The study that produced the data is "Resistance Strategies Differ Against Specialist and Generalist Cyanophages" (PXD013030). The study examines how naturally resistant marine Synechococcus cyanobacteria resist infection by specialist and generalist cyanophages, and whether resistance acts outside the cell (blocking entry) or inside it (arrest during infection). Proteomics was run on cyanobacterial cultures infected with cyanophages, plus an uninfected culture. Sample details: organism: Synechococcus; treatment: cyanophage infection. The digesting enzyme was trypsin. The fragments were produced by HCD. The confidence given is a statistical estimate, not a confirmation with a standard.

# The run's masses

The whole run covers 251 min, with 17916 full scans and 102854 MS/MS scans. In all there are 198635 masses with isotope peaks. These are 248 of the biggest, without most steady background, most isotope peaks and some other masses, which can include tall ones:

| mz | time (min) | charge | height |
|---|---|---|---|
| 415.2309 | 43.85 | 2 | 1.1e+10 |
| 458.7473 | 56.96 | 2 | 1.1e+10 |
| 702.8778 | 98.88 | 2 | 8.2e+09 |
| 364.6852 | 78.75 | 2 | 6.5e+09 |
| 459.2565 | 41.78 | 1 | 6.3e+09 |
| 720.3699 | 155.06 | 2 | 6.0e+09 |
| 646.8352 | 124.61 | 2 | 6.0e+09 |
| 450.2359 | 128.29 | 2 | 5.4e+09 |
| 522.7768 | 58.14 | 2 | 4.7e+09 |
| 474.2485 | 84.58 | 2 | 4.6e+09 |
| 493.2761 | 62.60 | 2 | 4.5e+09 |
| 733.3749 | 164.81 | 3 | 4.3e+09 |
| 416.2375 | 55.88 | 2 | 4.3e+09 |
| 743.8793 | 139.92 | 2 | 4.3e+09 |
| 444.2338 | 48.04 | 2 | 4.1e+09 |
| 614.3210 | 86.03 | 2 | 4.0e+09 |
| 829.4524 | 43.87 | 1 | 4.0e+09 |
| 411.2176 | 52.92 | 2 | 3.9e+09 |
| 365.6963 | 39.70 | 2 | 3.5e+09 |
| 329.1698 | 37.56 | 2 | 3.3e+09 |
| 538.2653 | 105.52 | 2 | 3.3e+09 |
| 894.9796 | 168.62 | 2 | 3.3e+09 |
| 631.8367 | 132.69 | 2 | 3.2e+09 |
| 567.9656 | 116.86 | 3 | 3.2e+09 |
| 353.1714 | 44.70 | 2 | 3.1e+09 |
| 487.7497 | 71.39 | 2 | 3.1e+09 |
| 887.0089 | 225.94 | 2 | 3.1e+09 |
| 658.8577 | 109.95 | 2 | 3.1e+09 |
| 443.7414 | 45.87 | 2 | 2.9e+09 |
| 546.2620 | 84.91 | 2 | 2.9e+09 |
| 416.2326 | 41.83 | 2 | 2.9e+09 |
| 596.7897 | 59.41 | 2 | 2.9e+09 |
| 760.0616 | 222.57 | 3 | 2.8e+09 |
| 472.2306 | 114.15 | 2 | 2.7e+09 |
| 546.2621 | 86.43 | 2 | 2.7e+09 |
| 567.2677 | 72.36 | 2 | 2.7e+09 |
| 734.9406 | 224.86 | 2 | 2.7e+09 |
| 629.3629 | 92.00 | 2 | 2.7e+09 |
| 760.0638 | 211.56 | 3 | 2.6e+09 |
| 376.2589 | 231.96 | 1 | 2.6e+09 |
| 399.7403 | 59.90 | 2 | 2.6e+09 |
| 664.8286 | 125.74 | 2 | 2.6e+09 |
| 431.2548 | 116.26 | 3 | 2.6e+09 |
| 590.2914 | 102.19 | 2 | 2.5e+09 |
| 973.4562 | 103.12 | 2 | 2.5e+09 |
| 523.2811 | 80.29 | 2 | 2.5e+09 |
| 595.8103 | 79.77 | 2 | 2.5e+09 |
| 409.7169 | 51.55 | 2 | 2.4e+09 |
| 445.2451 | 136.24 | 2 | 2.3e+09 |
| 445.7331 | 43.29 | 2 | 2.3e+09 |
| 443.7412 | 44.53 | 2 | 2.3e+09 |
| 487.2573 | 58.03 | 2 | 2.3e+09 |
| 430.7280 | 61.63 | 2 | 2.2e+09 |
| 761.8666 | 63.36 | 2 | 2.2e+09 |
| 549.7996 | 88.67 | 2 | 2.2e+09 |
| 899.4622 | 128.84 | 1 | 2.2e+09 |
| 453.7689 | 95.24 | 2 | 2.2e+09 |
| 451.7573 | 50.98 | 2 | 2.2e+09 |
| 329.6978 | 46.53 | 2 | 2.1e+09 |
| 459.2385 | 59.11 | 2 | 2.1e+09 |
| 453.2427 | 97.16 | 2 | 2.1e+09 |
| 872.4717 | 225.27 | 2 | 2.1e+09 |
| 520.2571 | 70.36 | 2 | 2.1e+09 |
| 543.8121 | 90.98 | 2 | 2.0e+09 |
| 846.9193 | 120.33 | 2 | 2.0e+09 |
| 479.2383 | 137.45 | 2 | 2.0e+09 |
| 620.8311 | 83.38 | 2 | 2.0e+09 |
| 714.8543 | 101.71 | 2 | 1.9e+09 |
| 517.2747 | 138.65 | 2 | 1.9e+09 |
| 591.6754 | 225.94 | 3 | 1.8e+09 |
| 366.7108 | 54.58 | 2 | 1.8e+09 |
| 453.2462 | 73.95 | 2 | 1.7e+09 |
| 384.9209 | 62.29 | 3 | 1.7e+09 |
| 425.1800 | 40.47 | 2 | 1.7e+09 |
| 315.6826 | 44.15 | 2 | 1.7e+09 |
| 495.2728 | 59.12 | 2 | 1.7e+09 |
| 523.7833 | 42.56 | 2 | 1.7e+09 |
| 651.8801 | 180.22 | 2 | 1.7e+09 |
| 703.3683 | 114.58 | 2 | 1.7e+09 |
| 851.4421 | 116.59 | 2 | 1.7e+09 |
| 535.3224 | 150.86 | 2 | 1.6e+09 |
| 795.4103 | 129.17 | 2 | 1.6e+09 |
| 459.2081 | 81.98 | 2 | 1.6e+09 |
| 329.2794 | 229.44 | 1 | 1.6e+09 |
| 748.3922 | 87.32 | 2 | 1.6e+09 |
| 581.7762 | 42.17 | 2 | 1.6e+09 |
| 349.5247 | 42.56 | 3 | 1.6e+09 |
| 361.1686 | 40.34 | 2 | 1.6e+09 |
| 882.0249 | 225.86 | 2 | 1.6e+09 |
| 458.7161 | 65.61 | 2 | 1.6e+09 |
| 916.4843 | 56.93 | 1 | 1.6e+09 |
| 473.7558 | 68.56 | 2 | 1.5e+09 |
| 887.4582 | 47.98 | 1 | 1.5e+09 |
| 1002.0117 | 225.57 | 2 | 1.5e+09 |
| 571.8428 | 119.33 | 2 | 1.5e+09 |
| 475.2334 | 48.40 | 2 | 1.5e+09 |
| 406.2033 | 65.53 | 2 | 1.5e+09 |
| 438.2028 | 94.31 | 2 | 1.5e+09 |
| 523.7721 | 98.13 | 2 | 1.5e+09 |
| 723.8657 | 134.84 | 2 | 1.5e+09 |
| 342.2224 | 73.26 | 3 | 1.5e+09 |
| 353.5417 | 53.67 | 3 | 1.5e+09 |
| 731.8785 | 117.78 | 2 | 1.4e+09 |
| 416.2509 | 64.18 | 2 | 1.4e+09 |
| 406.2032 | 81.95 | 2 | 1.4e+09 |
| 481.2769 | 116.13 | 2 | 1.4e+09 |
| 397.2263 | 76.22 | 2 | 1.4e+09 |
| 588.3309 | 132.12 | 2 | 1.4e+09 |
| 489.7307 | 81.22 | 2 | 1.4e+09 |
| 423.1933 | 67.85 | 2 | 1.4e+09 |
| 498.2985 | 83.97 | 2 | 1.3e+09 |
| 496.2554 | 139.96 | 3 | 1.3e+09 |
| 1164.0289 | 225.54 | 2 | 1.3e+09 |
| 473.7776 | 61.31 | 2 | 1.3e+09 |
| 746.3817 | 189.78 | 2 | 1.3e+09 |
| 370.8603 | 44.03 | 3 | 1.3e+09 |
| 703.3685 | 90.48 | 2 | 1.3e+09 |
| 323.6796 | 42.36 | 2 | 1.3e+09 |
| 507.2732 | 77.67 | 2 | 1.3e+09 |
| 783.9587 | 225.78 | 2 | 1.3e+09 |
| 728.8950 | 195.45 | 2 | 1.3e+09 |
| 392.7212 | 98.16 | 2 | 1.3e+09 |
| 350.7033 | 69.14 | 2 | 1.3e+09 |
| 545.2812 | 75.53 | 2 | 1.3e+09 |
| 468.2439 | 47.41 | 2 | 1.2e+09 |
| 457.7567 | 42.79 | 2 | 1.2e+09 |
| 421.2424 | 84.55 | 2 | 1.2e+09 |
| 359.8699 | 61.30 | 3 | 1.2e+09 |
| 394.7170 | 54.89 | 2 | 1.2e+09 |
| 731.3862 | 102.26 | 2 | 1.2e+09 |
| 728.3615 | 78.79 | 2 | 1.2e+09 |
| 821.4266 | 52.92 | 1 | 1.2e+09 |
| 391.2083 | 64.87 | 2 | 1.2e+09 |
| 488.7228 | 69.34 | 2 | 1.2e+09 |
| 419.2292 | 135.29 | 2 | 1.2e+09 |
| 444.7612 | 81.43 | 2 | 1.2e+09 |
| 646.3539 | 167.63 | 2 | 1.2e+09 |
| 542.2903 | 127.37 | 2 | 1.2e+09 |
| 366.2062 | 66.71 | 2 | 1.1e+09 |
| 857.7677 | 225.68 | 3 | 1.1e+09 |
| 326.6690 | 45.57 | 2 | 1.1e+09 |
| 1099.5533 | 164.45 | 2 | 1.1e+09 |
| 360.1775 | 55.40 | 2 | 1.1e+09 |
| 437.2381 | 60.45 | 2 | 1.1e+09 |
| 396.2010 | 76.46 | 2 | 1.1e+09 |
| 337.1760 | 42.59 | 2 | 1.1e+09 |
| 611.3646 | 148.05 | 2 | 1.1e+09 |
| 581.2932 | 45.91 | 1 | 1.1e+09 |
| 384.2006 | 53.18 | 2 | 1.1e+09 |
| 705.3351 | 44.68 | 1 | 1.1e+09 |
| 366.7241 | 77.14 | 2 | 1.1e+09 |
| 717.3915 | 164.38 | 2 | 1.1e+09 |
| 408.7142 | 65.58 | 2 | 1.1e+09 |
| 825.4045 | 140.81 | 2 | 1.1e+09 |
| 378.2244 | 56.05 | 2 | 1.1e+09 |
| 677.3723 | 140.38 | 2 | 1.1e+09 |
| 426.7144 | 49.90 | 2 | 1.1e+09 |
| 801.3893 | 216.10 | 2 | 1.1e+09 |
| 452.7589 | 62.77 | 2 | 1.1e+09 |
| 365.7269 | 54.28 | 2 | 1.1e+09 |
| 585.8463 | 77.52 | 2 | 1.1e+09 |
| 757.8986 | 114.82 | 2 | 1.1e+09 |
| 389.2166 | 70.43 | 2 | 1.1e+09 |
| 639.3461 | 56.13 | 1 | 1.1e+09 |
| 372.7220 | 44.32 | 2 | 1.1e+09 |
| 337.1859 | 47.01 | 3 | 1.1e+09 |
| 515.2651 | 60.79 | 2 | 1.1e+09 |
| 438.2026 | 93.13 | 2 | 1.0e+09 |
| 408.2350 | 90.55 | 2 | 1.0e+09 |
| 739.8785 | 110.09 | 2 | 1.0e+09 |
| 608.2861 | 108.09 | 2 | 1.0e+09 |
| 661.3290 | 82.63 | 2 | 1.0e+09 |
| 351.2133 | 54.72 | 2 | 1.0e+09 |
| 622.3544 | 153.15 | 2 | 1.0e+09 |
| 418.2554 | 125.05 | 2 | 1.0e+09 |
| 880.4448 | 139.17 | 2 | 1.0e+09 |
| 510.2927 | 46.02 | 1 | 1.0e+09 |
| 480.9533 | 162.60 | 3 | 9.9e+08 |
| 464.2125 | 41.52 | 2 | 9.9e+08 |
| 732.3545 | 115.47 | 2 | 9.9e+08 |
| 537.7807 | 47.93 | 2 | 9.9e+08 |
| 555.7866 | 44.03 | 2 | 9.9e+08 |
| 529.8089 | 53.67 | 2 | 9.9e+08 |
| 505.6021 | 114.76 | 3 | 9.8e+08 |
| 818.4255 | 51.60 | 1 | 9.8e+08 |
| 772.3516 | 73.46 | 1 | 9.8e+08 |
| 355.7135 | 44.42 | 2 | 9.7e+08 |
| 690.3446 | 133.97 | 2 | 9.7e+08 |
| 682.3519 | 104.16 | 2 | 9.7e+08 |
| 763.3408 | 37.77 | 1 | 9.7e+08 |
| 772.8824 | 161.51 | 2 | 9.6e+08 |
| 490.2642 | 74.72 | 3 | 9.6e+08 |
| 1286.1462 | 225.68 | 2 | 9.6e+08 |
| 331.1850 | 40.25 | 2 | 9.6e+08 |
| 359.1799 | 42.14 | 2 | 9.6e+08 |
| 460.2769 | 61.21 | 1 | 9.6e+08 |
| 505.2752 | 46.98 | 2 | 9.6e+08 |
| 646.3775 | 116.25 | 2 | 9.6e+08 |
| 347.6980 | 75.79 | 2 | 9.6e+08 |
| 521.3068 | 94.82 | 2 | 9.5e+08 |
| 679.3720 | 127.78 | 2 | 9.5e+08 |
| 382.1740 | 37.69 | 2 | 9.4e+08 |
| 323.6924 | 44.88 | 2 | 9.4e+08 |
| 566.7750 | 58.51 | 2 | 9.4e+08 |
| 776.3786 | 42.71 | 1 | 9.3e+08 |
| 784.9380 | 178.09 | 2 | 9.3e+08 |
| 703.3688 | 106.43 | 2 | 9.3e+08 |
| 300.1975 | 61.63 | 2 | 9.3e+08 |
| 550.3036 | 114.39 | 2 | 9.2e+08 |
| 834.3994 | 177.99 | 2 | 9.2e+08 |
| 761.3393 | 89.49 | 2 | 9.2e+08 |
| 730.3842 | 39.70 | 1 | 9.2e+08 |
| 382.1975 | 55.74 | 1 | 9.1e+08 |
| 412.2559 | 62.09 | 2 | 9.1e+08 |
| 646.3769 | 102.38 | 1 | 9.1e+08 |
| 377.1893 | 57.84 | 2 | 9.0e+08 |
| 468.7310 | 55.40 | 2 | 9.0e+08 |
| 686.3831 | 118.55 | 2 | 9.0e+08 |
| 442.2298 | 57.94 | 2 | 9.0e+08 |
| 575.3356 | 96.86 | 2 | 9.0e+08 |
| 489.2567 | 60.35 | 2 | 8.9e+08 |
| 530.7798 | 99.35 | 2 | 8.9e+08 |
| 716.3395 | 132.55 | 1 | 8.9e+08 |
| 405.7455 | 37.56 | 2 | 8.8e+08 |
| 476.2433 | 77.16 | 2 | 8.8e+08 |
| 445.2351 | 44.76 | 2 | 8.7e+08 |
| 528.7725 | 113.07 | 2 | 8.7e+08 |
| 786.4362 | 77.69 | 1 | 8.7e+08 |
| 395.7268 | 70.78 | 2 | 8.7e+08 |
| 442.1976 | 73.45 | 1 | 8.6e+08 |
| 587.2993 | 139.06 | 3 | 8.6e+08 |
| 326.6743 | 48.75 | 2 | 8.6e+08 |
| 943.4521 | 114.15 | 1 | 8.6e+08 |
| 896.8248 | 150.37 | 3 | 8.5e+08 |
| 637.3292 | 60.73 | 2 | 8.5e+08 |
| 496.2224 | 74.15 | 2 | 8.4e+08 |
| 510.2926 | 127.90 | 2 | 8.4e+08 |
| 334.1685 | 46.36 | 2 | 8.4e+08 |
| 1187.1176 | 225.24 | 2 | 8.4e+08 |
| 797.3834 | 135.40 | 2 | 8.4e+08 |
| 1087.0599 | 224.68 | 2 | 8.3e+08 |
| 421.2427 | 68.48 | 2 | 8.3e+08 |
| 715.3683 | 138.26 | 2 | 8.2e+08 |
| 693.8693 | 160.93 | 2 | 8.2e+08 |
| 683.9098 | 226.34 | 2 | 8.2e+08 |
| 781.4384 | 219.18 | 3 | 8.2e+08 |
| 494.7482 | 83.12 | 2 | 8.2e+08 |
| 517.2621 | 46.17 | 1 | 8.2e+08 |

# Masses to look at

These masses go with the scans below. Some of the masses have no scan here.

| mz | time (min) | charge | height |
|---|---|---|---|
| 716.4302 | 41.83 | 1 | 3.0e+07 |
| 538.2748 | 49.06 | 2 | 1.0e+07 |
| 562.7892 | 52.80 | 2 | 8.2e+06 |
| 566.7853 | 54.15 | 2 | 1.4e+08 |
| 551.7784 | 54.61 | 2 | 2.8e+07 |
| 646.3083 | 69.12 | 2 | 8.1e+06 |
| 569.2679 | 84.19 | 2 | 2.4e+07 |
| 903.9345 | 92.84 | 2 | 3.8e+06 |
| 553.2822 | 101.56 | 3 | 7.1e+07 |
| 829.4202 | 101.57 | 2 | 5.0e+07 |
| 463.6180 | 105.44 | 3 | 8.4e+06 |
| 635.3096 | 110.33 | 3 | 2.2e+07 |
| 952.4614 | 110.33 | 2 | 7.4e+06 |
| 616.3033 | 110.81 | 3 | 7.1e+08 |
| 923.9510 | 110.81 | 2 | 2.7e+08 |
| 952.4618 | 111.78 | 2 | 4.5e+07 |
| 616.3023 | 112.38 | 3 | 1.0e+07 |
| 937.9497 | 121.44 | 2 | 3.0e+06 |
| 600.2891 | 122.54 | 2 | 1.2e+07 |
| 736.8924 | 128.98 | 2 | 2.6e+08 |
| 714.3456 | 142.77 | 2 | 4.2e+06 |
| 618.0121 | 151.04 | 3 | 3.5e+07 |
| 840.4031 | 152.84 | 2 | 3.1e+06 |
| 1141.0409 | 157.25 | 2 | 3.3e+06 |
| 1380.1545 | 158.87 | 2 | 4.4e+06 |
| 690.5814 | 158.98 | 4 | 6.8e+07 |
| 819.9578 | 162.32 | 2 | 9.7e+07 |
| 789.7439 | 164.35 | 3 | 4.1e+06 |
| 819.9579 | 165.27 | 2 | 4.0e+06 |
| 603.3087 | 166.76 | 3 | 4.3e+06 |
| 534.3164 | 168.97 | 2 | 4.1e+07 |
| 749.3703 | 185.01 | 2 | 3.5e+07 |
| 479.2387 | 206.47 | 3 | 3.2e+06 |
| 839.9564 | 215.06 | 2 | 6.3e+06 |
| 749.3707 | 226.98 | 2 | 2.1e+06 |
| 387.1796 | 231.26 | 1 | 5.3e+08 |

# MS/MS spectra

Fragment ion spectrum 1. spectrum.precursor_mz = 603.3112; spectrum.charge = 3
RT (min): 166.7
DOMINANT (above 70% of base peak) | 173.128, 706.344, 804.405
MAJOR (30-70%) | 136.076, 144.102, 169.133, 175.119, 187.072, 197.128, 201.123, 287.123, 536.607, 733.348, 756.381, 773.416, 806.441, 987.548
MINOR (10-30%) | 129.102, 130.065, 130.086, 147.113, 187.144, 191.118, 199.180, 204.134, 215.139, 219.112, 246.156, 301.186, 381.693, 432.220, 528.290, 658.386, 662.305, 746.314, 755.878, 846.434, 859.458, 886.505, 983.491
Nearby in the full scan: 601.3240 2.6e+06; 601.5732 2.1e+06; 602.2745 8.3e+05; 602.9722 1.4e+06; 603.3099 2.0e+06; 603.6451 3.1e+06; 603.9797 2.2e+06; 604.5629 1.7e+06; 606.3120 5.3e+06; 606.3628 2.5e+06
Assignments:
- y1, 175.119
- y2, 246.156
- y4, 432.220
- y6, 662.305
- y7, 733.348
- y8, 846.434
- y9, 983.491
- y13^2+, 706.344
- y14^2+, 755.878
- y15^2+, 804.405
- y15^3+, 536.607
- b2, 201.123
- a2, 173.128
- int. PV-CO, 169.133
- int. AD, 187.072
- int. PV, 197.128
- y14^2+ iso1, 756.381
Interpretation: SIPVADLEHLAT(+27.99)TGEAR [0.45] / SIPVADLEHLATT(+27.99)GEAR [0.45]

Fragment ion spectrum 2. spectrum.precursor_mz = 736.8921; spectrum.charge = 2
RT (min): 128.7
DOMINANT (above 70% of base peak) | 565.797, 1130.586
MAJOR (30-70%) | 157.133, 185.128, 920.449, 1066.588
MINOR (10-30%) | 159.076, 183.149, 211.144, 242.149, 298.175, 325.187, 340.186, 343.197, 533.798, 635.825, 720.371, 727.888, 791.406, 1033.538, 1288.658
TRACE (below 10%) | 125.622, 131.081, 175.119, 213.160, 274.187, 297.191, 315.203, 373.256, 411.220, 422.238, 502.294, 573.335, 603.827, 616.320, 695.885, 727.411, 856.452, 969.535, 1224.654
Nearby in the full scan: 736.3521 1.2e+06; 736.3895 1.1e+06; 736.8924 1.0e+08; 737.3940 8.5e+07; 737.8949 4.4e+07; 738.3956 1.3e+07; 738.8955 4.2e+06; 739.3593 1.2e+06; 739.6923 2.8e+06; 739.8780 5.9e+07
Assignments: none made
Interpretation: not identified

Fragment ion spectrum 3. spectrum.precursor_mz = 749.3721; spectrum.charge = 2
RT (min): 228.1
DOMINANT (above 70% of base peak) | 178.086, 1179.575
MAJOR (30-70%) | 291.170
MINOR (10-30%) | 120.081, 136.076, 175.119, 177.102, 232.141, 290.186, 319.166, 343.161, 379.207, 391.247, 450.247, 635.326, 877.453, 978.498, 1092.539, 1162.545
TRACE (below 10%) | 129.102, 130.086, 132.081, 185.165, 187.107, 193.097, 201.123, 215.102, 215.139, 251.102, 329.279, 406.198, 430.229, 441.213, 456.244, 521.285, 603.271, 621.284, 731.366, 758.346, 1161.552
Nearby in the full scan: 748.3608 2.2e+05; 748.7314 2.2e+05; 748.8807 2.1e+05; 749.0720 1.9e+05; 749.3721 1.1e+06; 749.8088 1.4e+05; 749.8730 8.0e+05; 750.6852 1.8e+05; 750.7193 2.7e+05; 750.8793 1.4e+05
Assignments:
- y1, 175.119
- y2, 232.141
- y3, 379.207
- y4, 450.247
- y5, 521.285
- y6, 635.326
- y8, 877.453
- y9, 978.498
- y10, 1092.539
- y11, 1179.575
- b2, 319.166
- b3, 406.198
- b5, 621.284
- y8-H2O^2+, 430.229
- y11-H2O, 1161.552
- y11-NH3, 1162.545
- b5-H2O, 603.271
- a1, 178.086
- a2, 291.170
- int. LS, 201.123
- imm. F, 120.081
- imm. Y, 136.076
Interpretation: (+42.01)-YLSNTELNAAFGR [0.75]

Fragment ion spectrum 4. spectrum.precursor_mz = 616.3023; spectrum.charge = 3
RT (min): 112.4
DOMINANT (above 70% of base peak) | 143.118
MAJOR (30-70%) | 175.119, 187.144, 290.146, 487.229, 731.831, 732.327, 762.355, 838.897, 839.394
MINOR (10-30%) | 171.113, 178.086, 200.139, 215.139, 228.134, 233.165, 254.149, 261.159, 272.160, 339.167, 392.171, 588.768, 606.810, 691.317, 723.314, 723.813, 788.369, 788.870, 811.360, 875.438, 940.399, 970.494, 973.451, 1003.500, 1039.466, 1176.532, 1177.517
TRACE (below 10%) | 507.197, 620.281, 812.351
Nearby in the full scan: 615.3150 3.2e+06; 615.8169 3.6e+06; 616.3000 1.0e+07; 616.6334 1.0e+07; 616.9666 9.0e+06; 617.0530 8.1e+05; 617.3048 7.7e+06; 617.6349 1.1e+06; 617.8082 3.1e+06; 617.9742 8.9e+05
Assignments:
- y1, 175.119
- y6, 811.360
- y7, 940.399
- y8, 1039.466
- y9, 1176.532
- y9^2+, 588.768
- y12^2+, 731.831
- y13^2+, 788.369
- y14^2+, 838.897
- b2, 171.113
- b3, 272.160
- y12-NH3^2+, 723.314
- b3-H2O, 254.149
- a2, 143.118
- int. IT-CO, 187.144
- int. IN-CO, 200.139
- int. IT, 215.139
- int. IN, 228.134
- y12-NH3^2+ iso1, 723.813
- y12^2+ iso1, 732.327
- y13^2+ iso1, 788.870
- y14^2+ iso1, 839.394
Interpretation: GITINTAHVEYETENR [0.99]

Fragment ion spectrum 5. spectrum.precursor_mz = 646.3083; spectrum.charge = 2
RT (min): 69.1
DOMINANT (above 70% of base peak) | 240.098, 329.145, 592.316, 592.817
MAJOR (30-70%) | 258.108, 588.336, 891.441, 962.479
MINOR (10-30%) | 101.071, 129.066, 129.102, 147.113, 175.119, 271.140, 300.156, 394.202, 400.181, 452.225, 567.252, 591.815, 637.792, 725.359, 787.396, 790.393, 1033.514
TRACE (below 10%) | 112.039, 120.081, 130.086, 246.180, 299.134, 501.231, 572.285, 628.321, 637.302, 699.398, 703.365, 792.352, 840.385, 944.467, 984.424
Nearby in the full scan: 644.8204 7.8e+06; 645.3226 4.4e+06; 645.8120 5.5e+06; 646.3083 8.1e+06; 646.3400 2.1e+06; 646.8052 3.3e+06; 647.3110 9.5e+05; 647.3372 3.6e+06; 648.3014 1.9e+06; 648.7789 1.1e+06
Assignments:
- y1, 175.119
- y3, 452.225
- y4, 567.252
- b6, 725.359
- b7, 840.385
- b5-H2O, 592.316
- prec-H2O^2+, 637.302
- prec-NH3^2+, 637.792
- imm. Q, 101.071
Interpretation: RDQLPN(+0.98)DNYR [0.35] / RDQ(+0.98)LPNDNYR [0.05]

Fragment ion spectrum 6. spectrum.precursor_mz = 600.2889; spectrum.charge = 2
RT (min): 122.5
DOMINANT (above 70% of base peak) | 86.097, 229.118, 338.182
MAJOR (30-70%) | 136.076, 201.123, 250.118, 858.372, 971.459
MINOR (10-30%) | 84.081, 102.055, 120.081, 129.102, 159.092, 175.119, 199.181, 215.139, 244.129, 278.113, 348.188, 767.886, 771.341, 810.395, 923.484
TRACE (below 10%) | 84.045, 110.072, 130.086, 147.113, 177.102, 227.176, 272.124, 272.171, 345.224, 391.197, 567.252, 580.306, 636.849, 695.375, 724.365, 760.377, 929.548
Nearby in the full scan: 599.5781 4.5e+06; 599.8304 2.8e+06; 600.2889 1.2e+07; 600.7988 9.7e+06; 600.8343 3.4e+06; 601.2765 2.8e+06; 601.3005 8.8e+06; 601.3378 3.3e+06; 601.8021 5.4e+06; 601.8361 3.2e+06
Assignments:
- y1, 175.119
- y2, 338.182
- y4, 567.252
- y6, 771.341
- y7, 858.372
- y8, 971.459
- b2, 229.118
- a2, 201.123
- imm. E-H2O, 84.045
- imm. L/I, 86.097
- imm. E, 102.055
- imm. F, 120.081
- imm. Y, 136.076
Interpretation: VEISGFNN(+0.98)YR [0.95]

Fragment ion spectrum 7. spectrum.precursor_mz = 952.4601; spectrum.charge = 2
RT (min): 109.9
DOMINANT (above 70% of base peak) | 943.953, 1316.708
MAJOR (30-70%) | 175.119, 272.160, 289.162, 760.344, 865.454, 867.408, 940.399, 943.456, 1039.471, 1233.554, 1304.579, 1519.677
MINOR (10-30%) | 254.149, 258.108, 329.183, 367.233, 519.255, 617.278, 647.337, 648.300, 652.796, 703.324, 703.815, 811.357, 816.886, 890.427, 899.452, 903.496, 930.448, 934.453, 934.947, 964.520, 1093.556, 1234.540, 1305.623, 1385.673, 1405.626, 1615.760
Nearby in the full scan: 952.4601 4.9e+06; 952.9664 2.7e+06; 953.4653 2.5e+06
Relative to scan 4, this peptide measures about 57.02 Da heavier. The peaks in common include scan 4's b3, y1, y6, y7 and y8. Moved by the same mass, divided by the ion's charge: that scan's y9 to 1233.554, y9^2+ to 617.278, y12^2+ to 760.344, y13^2+ to 816.886, y14^2+ to 867.408.
Assignments:
- y1, 175.119
- y2, 289.162
- y4, 519.255
- y5, 648.300
- y6, 811.357
- y7, 940.399
- y8, 1039.471
- y9, 1233.554
- y9^2+, 617.278
- y10, 1304.579
- y10^2+, 652.796
- y11, 1405.626
- y11^2+, 703.324
- y12, 1519.677
- y12^2+, 760.344
- y13^2+, 816.886
- y14^2+, 867.408
- b3, 272.160
- b8, 865.454
- b9, 964.520
- b10, 1093.556
- b12, 1385.673
- b14, 1615.760
- b3-H2O, 254.149
- b4-H2O, 367.233
- prec-H2O^2+, 943.456
- prec-NH3^2+, 943.953
- int. TIN, 329.183
Interpretation: GITINTAH(+57.02)VEYETENR [0.90]

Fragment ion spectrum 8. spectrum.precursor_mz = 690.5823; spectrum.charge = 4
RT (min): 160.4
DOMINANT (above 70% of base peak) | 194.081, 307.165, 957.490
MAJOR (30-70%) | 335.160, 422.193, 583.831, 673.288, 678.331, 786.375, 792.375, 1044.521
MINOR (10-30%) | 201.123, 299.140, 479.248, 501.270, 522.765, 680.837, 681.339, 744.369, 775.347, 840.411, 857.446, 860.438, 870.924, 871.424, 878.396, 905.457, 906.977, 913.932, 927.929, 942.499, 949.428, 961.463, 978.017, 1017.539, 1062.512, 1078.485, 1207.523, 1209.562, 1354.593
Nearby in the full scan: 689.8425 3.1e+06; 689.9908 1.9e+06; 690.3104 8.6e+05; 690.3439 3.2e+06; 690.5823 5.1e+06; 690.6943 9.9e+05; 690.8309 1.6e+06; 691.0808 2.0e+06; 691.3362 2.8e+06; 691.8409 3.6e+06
Assignments: none made
Interpretation: no confident match

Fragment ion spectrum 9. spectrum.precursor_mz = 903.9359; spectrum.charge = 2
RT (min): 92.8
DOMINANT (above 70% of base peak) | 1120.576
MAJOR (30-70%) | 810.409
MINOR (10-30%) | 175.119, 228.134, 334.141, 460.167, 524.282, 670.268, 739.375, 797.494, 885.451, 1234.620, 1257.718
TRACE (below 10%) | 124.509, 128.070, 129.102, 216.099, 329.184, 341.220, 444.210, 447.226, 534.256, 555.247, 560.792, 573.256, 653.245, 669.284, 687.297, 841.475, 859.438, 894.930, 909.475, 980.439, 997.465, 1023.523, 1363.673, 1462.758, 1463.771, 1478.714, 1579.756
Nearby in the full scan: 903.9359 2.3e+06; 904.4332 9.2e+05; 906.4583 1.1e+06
Assignments: none made
Interpretation: unknown

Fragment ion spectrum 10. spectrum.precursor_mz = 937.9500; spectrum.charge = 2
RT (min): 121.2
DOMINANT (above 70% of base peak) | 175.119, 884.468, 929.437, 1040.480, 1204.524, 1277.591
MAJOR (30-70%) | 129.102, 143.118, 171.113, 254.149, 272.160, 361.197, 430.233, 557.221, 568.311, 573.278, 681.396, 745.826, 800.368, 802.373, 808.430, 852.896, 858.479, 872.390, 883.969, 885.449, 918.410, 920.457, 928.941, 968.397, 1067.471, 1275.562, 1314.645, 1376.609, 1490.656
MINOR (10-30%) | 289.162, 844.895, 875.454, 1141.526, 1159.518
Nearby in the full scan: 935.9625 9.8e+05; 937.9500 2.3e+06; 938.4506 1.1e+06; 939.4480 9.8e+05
Against scan 4, this peptide measures about 28.00 Da heavier. Recurring here: that scan's b2, b3 and y1. Moved by the same mass, divided by the ion's charge: that scan's y7 to 968.397, y8 to 1067.471, y9 to 1204.524, y12^2+ to 745.826, y13^2+ to 802.373.
Assignments:
- y1, 175.119
- y2, 289.162
- y7, 968.397
- y8, 1067.471
- y9, 1204.524
- y10, 1275.562
- y11, 1376.609
- y12, 1490.656
- y12^2+, 745.826
- y13^2+, 802.373
- y14^2+, 852.896
- b2, 171.113
- b3, 272.160
- b8, 808.430
- b3-H2O, 254.149
- a2, 143.118
- prec-H2O^2+, 928.941
- prec-NH3^2+, 929.437
- int. TINT, 430.233
Interpretation: GITINTAHVEYET(+27.99)ENR [0.85]

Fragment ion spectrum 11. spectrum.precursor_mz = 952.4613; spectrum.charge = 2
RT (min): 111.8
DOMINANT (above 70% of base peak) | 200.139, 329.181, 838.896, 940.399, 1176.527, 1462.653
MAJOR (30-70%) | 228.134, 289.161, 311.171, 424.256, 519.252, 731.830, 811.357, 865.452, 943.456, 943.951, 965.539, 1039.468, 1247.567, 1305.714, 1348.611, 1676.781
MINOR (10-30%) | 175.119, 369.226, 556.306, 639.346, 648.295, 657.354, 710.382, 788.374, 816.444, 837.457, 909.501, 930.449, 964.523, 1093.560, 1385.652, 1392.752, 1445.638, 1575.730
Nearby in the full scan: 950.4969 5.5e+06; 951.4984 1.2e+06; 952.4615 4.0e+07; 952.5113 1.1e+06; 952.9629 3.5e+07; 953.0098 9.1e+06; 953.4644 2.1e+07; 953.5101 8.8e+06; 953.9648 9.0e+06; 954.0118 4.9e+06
The same precursor as scan 7, but 2 min later. A modification may sit on another residue here, which would move the fragments between the two sites. Recurring here: that scan's b10, y1, y2, y4, y5, y6, y7 and y8.
Assignments:
- y1, 175.119
- y2, 289.161
- y4, 519.252
- y5, 648.295
- y6, 811.357
- y7, 940.399
- y8, 1039.468
- y9, 1176.527
- y10, 1247.567
- y11, 1348.611
- y12, 1462.653
- y12^2+, 731.830
- y13, 1575.730
- y13^2+, 788.374
- y14, 1676.781
- y14^2+, 838.896
- b2, 228.134
- b3, 329.181
- b5, 556.306
- b6, 657.354
- b8, 865.452
- b9, 964.523
- b10, 1093.560
- y12-NH3, 1445.638
- b3-H2O, 311.171
- b4-H2O, 424.256
- b6-H2O, 639.346
- b7-H2O, 710.382
- a2, 200.139
- a8, 837.457
- prec-H2O^2+, 943.456
- prec-NH3^2+, 943.951
Interpretation: (+57.02)-GITINTAHVEYETENR [0.75]

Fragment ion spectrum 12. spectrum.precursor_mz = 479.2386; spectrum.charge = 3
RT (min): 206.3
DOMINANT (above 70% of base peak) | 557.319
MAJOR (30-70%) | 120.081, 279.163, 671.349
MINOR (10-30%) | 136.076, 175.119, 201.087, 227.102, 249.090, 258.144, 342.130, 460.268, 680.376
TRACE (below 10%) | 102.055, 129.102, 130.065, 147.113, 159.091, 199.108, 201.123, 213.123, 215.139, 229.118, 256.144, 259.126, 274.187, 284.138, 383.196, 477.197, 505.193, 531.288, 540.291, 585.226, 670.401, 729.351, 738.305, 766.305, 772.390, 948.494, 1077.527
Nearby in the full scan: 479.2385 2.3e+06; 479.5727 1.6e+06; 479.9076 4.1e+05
Assignments:
- y1, 175.119
- y2, 274.187
- y3, 460.268
- y4, 557.319
- y4^2+, 279.163
- y5, 670.401
- y7, 948.494
- y8, 1077.527
- b7, 766.305
- y4-NH3, 540.291
- b6-H2O, 585.226
- a7, 738.305
- int. PQ(+0.98)-CO, 199.108
- int. PQ(+0.98), 227.102
- int. PW-CO, 256.144
- int. PW, 284.138
- int. PQ(+0.98)D, 342.130
- int. PQ(+0.98)DY, 505.193
- imm. F, 120.081
- imm. Y, 136.076
- imm. W, 159.091
Interpretation: GGFPQ(+0.98)DYLPWVR [0.95]

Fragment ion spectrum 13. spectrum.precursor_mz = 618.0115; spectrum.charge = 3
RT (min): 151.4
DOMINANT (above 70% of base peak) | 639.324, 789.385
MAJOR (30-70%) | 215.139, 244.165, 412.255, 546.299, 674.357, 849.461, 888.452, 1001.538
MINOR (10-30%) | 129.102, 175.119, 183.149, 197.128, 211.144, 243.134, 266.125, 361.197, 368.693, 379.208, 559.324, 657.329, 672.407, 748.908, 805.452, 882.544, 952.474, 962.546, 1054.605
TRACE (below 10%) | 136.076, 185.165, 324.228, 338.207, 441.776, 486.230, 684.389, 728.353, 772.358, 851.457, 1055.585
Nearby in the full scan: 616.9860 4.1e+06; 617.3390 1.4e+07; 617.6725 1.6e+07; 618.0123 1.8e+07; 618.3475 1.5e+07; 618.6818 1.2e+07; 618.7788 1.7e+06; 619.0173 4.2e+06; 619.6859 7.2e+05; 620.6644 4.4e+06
Assignments:
- y2, 244.165
- y4, 412.255
- y5, 559.324
- y6, 672.407
- y8, 882.544
- y8^2+, 441.776
- y13^2+, 684.389
- y14^2+, 748.908
- y15^2+, 805.452
- b2, 243.134
- y1-H2O, 129.102
- b3-H2O, 338.207
- b9-H2O, 952.474
- a2, 215.139
- int. PLL, 324.228
Interpretation: EILEGQKGDPLLFPAPK [0.99]

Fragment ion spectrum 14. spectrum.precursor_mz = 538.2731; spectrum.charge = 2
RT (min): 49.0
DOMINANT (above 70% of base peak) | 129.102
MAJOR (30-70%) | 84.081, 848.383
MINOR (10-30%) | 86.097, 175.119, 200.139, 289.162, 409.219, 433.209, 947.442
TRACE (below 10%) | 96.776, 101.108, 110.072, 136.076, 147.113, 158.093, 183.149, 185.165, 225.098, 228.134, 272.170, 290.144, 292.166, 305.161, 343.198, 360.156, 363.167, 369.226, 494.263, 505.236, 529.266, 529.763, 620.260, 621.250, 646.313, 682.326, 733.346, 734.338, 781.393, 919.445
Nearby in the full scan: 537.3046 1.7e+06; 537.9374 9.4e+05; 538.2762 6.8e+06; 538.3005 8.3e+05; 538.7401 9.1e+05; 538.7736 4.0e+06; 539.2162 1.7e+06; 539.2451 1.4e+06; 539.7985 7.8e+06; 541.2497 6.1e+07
Assignments:
- y1, 175.119
- y2, 289.162
- y4, 505.236
- y5, 620.260
- y6, 733.346
- y8, 947.442
- b3, 343.198
- y1-NH3, 158.093
- a1, 101.108
- prec-H2O^2+, 529.266
- prec-NH3^2+, 529.763
- imm. K-NH3, 84.081
- imm. L/I, 86.097
Interpretation: KVN(+0.98)IDTDNR [0.99]

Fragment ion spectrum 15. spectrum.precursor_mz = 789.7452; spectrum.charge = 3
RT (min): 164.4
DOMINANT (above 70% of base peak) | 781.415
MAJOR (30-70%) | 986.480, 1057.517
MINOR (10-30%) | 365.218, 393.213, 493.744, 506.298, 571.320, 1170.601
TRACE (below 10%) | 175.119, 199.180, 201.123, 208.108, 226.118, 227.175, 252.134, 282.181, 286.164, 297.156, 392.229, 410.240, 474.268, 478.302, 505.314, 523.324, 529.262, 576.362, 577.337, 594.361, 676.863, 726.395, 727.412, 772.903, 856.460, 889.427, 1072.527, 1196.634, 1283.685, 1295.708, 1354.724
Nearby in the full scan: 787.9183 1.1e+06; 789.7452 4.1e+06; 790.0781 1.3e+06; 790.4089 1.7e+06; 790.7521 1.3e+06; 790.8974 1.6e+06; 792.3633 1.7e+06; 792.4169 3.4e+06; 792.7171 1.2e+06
Assignments: none made
Interpretation: unassigned

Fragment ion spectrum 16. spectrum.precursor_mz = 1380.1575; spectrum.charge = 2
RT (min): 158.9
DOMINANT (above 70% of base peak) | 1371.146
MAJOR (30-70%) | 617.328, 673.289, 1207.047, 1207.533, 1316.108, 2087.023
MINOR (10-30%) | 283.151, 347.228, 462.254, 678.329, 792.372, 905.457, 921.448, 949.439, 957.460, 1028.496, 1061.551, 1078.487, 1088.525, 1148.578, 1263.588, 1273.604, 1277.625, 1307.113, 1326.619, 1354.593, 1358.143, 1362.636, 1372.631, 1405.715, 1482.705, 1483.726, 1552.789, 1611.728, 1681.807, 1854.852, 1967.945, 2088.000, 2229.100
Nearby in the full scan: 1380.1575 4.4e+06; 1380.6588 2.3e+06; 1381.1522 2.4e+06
Assignments: none made
Interpretation: unidentified

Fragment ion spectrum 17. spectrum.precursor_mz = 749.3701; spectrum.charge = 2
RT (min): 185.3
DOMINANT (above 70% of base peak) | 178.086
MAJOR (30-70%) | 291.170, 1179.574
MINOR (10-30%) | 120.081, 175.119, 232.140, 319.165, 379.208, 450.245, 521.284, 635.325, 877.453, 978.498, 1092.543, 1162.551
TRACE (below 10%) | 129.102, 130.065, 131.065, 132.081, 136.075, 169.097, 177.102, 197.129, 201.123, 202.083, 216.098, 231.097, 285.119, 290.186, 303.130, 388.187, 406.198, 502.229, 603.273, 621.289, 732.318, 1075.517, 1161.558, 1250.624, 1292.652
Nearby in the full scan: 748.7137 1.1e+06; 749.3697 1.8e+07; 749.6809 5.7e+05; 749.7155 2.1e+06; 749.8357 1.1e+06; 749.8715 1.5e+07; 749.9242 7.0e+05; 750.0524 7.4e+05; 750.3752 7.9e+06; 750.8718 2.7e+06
Assignments:
- y1, 175.119
- y2, 232.140
- y3, 379.208
- y4, 450.245
- y5, 521.284
- y6, 635.325
- y8, 877.453
- y9, 978.498
- y10, 1092.543
- y11, 1179.574
- y12, 1292.652
- b2, 319.165
- b3, 406.198
- b5, 621.289
- y10-NH3, 1075.517
- y11-H2O, 1161.558
- y11-NH3, 1162.551
- b3-H2O, 388.187
- b4-H2O, 502.229
- b5-H2O, 603.273
- b6-H2O, 732.318
- a1, 178.086
- a2, 291.170
- int. LS, 201.123
- int. SN, 202.083
- int. NT, 216.098
- int. TE, 231.097
- int. SNT-H2O, 285.119
- int. SNT, 303.130
- imm. F, 120.081
- imm. Y, 136.075
Interpretation: (+42.01)-YLSNTELNAAFGR [0.80]

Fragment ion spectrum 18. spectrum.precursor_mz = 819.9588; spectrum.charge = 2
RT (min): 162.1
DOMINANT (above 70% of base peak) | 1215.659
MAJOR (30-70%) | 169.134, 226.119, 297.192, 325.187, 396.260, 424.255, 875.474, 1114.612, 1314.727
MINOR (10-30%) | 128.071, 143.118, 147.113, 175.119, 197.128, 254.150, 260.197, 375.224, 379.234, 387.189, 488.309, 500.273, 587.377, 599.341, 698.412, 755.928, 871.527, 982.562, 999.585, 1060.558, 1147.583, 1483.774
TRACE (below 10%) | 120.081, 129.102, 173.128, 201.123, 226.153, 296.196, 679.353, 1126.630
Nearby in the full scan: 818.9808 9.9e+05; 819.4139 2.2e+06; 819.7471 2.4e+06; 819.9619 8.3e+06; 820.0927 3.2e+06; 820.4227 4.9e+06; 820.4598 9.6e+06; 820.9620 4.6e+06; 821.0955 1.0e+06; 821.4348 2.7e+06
Assignments: none made
Interpretation: no peptide assigned

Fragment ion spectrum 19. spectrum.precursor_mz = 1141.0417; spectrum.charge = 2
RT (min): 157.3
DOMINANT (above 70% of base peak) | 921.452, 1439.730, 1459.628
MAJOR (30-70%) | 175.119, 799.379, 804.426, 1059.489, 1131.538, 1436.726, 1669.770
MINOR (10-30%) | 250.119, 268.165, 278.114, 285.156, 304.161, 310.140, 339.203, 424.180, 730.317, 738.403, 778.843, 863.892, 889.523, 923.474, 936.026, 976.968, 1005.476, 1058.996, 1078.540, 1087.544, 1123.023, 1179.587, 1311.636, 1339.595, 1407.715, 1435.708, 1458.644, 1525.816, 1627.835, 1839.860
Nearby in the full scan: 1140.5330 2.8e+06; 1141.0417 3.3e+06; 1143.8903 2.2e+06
Assignments: none made
Interpretation: no peptide assigned

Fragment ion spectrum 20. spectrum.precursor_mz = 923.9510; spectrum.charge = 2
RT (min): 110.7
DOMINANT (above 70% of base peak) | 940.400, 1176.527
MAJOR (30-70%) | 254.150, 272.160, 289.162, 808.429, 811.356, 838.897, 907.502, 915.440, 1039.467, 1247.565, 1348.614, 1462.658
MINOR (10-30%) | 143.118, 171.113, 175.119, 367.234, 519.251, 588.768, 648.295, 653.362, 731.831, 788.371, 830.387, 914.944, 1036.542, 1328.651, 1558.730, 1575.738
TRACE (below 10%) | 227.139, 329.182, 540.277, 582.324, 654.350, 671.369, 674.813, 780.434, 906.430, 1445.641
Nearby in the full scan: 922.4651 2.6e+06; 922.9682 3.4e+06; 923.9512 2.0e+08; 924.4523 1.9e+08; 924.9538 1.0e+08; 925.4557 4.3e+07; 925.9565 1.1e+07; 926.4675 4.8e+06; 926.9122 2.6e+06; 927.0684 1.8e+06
The same neutral mass as scan 4, at another charge, but 2 min earlier. The peaks in common include scan 4's y6, y7, y8, y9, y9^2+, y12^2+, y13^2+ and y14^2+.
Assignments:
- y1, 175.119
- y2, 289.162
- y4, 519.251
- y5, 648.295
- y6, 811.356
- y7, 940.400
- y8, 1039.467
- y9, 1176.527
- y9^2+, 588.768
- y10, 1247.565
- y11, 1348.614
- y11^2+, 674.813
- y12, 1462.658
- y12^2+, 731.831
- y13, 1575.738
- y13^2+, 788.371
- y14^2+, 838.897
- b2, 171.113
- b3, 272.160
- b7, 671.369
- b8, 808.429
- b9, 907.502
- b10, 1036.542
- b12, 1328.651
- b14, 1558.730
- y12-NH3, 1445.641
- y14-NH3^2+, 830.387
- b3-H2O, 254.150
- b4-H2O, 367.234
- b6-H2O, 582.324
- b7-H2O, 653.362
- b7-NH3, 654.350
- a2, 143.118
- a8, 780.434
- prec-H2O^2+, 914.944
- prec-NH3^2+, 915.440
- int. TIN, 329.182
Interpretation: GITINTAHVEYETENR [0.99]

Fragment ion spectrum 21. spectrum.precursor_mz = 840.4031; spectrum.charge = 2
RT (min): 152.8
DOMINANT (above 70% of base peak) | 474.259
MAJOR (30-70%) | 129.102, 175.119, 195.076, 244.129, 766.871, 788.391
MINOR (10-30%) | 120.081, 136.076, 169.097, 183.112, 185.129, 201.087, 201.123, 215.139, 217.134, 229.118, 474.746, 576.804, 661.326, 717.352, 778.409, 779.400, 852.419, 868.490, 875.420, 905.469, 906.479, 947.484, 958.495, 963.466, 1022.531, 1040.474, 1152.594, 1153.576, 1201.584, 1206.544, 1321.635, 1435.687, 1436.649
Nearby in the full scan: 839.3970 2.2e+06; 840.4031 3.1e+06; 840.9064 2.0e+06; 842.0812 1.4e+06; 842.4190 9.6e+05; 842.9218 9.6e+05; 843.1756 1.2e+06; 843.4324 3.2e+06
Assignments:
- y1, 175.119
- y6, 717.352
- y7, 788.391
- y9, 958.495
- y11, 1201.584
- y13, 1435.687
- y14^2+, 766.871
- b9, 963.466
- b11, 1206.544
- a2, 217.134
- imm. F, 120.081
Interpretation: FPSFS(+27.99)QGLAQDPTTR [0.85]

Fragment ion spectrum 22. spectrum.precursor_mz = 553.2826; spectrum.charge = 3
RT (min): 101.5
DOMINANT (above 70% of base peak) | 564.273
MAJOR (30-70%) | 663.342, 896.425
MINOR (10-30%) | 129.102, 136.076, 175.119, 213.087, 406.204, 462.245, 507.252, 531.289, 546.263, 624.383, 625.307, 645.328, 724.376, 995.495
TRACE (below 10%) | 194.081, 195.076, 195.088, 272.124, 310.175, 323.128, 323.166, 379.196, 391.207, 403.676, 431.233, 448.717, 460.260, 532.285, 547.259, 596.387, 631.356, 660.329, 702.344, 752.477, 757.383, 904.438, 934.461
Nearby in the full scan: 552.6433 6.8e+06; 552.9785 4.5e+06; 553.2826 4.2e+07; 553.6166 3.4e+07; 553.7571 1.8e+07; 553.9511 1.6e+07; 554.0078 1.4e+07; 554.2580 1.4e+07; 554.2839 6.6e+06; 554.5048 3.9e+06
Assignments:
- y1, 175.119
- y4, 406.204
- y5, 507.252
- y6, 564.273
- y7, 663.342
- y10, 934.461
- b2, 195.088
- b4, 391.207
- b5, 462.245
- b6, 625.307
- b7, 724.376
- b9, 896.425
- b9^2+, 448.717
- b10, 995.495
- y6-H2O, 546.263
- y7-H2O, 645.328
- y7-H2O^2+, 323.166
- int. VGD, 272.124
- imm. Y, 136.076
Interpretation: GHPVAYVGDVVGTGSSR [0.99]

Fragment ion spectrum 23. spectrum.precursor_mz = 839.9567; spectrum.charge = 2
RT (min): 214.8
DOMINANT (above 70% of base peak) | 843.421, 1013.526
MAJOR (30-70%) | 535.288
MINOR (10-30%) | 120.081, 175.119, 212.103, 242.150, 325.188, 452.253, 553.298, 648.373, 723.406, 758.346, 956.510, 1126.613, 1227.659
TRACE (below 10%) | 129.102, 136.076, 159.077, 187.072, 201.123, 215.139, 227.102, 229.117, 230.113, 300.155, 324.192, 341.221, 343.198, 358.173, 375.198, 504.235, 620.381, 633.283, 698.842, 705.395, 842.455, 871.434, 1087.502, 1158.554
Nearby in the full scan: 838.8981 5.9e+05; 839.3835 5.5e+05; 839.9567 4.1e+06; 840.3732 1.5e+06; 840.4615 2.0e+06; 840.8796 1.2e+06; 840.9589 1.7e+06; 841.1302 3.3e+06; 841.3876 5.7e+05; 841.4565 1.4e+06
Assignments:
- y1, 175.119
- y3, 375.198
- y5, 633.283
- y7, 843.421
- y8, 956.510
- y9, 1013.526
- y10, 1126.613
- y11, 1227.659
- b3, 324.192
- b4, 452.253
- b5, 553.298
- b7, 723.406
- y3-NH3, 358.173
- b5-H2O, 535.288
- b6-H2O, 648.373
- b7-H2O, 705.395
- int. QT-H2O, 212.103
- int. TI, 215.139
- int. QT, 230.113
- int. LQ, 242.150
- int. LQT-H2O, 325.188
- int. VLQ, 341.221
- int. LQT, 343.198
Interpretation: (-17.03)-QVLQTIGLPLEEAER [0.99]

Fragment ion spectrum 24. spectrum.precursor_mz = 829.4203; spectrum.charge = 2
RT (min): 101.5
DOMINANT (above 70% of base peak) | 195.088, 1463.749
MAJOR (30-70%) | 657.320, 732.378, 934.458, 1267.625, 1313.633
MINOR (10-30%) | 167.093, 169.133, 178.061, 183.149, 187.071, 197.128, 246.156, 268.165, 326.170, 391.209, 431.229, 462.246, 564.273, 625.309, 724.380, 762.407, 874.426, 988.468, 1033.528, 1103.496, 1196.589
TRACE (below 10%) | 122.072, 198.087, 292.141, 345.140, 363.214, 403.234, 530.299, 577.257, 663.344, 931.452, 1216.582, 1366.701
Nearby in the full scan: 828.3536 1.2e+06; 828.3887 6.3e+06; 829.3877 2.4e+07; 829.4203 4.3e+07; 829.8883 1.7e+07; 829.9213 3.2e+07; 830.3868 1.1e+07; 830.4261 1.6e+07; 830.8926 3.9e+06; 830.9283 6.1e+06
Same neutral mass as scan 22, in a different charge state and at about the same time. Shared peaks include that scan's b2, b4, b5, b6, b7, y6, y7 and y10.
Assignments:
- y6, 564.273
- y7, 663.344
- y8, 762.407
- y10, 934.458
- y11, 1033.528
- y12, 1196.589
- y13, 1267.625
- y14, 1366.701
- y15, 1463.749
- y15^2+, 732.378
- b2, 195.088
- b3, 292.141
- b4, 391.209
- b5, 462.246
- b6, 625.309
- b7, 724.380
- a2, 167.093
- a4, 363.214
- int. PV-CO, 169.133
- int. PV, 197.128
- int. PVA, 268.165
- int. PVAY, 431.229
- int. PVAYV, 530.299
Interpretation: GHPVAYVGDVVGTGSSR [0.99]

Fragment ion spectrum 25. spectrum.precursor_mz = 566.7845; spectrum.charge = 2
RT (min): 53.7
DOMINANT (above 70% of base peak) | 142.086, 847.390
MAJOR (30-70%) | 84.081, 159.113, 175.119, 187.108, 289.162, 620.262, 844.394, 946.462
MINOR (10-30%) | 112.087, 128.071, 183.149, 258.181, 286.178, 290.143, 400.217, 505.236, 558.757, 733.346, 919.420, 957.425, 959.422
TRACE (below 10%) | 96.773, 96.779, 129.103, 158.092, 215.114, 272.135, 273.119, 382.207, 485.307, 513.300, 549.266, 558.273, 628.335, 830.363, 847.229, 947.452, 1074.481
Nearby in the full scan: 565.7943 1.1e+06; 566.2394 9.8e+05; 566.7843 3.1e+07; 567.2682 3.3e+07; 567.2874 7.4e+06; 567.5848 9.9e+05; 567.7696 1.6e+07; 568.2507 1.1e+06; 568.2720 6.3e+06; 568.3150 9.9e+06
Compared with scan 14, this peptide measures about 57.02 Da heavier. The peaks in common include that scan's y1, y2, y4, y5 and y6. Shifted by that mass: scan 14's b3 to 400.217.
Assignments:
- y1, 175.119
- y2, 289.162
- y4, 505.236
- y5, 620.262
- y6, 733.346
- y7, 847.390
- y8, 946.462
- b2, 286.178
- b3, 400.217
- b4, 513.300
- b5, 628.335
- b7, 844.394
- y1-NH3, 158.092
- y2-NH3, 272.135
- y7-NH3, 830.363
- b3-H2O, 382.207
- a1, 159.113
- a2, 258.181
- a4, 485.307
- prec-NH3^2+, 558.273
- imm. R-NH3, 112.087
Interpretation: K(+58.01)VNIDTDNR [0.75]

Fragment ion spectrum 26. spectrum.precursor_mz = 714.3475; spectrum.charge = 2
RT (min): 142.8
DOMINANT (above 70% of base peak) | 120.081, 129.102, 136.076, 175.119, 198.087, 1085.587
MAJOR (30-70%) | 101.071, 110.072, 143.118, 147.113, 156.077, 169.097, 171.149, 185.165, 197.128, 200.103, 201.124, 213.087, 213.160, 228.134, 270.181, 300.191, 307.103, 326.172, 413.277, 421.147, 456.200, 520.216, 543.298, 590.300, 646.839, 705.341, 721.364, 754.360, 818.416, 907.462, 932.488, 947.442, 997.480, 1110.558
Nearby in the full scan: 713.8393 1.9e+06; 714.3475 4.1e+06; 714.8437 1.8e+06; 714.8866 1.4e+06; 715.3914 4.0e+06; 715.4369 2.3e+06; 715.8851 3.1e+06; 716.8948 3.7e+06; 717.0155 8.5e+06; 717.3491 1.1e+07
Assignments:
- y1, 156.077
- y3, 456.200
- y6, 754.360
- b3, 228.134
- a2, 101.071
- prec-H2O^2+, 705.341
- imm. H, 110.072
- imm. F, 120.081
Interpretation: AGVFNNAAQVWNH [0.50]

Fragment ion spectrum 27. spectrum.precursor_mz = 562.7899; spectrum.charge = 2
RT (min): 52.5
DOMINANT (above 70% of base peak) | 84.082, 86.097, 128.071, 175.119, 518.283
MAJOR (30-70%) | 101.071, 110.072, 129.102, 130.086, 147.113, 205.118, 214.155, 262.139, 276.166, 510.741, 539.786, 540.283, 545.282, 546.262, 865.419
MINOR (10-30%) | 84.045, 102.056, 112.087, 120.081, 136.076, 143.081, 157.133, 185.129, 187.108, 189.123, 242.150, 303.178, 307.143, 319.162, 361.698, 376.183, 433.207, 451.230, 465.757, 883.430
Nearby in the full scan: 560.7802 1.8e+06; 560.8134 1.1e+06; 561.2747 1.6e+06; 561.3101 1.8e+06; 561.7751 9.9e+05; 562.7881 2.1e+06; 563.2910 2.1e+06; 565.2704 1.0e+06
Assignments: none made
Interpretation: no peptide assigned

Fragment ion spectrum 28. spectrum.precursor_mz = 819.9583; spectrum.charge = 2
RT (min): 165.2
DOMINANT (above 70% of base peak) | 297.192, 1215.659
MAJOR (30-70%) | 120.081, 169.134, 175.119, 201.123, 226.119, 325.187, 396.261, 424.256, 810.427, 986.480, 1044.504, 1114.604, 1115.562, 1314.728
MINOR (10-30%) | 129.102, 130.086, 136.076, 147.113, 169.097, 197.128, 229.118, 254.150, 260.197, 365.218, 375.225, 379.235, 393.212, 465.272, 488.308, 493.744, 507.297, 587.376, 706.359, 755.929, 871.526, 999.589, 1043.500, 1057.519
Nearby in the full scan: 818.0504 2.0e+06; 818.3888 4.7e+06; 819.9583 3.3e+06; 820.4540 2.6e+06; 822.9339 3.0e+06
Assignments: none made
Interpretation: no peptide assigned

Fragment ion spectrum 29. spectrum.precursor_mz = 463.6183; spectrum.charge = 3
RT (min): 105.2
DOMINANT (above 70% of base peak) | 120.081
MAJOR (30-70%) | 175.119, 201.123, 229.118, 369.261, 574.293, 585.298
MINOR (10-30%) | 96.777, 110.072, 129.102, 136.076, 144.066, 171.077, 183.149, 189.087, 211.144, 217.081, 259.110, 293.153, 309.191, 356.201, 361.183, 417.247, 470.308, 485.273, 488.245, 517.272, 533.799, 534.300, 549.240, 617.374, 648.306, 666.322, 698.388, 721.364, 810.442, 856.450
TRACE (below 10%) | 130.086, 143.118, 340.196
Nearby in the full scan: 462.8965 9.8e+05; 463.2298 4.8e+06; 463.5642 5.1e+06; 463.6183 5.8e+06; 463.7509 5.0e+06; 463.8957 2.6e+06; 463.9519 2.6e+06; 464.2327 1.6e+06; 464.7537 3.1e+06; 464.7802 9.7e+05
Assignments:
- y8, 810.442
- b3, 369.261
- y1-H2O, 129.102
- y1-NH3, 130.086
- y6-NH3^2+, 340.196
- b2-NH3^2+, 120.081
- imm. H, 110.072
Interpretation: RVIPLGGLHEIGK [0.40]

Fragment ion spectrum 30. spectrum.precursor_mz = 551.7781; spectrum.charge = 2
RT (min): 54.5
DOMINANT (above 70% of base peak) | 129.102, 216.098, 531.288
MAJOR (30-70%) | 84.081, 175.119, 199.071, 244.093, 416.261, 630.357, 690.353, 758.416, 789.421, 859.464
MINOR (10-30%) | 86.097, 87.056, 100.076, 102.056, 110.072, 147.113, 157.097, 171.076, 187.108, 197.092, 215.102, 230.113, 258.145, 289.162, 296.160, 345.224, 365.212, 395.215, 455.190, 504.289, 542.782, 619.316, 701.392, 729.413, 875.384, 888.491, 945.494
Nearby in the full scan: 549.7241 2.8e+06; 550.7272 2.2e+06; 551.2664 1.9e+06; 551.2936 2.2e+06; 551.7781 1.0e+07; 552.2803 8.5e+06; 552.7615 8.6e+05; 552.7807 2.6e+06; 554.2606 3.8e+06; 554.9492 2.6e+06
Assignments:
- y1, 175.119
- y2, 289.162
- y7, 875.384
- prec-H2O^2+, 542.782
- imm. K-NH3, 84.081
- imm. L/I, 86.097
- imm. N, 87.056
Interpretation: KVNIDT(+27.99)DNR [0.35]

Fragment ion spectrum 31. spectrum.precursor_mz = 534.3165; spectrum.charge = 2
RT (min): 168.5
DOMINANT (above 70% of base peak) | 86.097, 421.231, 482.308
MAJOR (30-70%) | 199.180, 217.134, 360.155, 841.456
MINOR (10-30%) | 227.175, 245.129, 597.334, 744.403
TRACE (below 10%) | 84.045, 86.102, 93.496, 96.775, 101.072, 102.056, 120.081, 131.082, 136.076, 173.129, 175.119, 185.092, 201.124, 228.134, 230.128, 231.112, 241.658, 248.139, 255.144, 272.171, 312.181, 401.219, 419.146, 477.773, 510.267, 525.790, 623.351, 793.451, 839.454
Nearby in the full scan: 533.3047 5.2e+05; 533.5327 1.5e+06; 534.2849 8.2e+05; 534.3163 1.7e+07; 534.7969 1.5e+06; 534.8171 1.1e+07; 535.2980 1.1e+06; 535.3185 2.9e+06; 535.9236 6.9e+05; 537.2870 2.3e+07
Assignments:
- y1, 175.119
- y2, 272.171
- y4, 482.308
- y4^2+, 241.658
- y5, 597.334
- y6, 744.403
- y7, 841.456
- y7^2+, 421.231
- y8^2+, 477.773
- b2, 227.175
- y2-NH3, 255.144
- a2, 199.180
- int. PF-CO, 217.134
- int. PF, 245.129
- int. PFD, 360.155
- imm. L/I, 86.097
- imm. F, 120.081
Interpretation: ILPFDPLPR [0.99]

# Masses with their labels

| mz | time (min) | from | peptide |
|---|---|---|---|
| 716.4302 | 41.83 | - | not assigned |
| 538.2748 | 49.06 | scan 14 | KVN(+0.98)IDTDNR |
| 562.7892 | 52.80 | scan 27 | not assigned |
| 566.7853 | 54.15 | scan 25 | K(+58.01)VNIDTDNR (uncertain) |
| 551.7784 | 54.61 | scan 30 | KVNIDT(+27.99)DNR (only a guess) |
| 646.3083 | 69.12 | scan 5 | RDQLPN(+0.98)DNYR (only a guess) |
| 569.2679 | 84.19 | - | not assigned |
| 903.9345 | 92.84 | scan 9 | not assigned |
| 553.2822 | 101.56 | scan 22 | GHPVAYVGDVVGTGSSR |
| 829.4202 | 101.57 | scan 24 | GHPVAYVGDVVGTGSSR |
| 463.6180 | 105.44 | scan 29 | RVIPLGGLHEIGK (only a guess) |
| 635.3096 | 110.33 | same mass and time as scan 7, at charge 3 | GITINTAH(+57.02)VEYETENR |
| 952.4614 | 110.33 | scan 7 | GITINTAH(+57.02)VEYETENR |
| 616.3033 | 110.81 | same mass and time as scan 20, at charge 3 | GITINTAHVEYETENR |
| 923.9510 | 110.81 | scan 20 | GITINTAHVEYETENR |
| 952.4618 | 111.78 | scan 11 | (+57.02)-GITINTAHVEYETENR (uncertain) |
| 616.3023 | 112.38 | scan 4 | GITINTAHVEYETENR |
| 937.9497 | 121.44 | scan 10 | GITINTAHVEYET(+27.99)ENR |
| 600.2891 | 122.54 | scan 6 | VEISGFNN(+0.98)YR |
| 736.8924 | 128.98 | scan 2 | not assigned |
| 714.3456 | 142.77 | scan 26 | AGVFNNAAQVWNH (uncertain) |
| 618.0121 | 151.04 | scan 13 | EILEGQKGDPLLFPAPK |
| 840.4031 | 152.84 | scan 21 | FPSFS(+27.99)QGLAQDPTTR |
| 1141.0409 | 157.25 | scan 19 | not assigned |
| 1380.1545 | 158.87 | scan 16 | not assigned |
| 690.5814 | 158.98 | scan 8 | not assigned |
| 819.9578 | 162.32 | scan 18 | not assigned |
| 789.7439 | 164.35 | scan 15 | not assigned |
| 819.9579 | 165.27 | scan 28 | not assigned |
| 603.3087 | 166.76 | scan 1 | SIPVADLEHLAT(+27.99)TGEAR (site uncertain) |
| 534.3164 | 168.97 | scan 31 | ILPFDPLPR |
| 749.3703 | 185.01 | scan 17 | (+42.01)-YLSNTELNAAFGR (uncertain) |
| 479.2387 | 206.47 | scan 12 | GGFPQ(+0.98)DYLPWVR |
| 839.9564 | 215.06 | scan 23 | (-17.03)-QVLQTIGLPLEEAER |
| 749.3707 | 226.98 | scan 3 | (+42.01)-YLSNTELNAAFGR (uncertain) |
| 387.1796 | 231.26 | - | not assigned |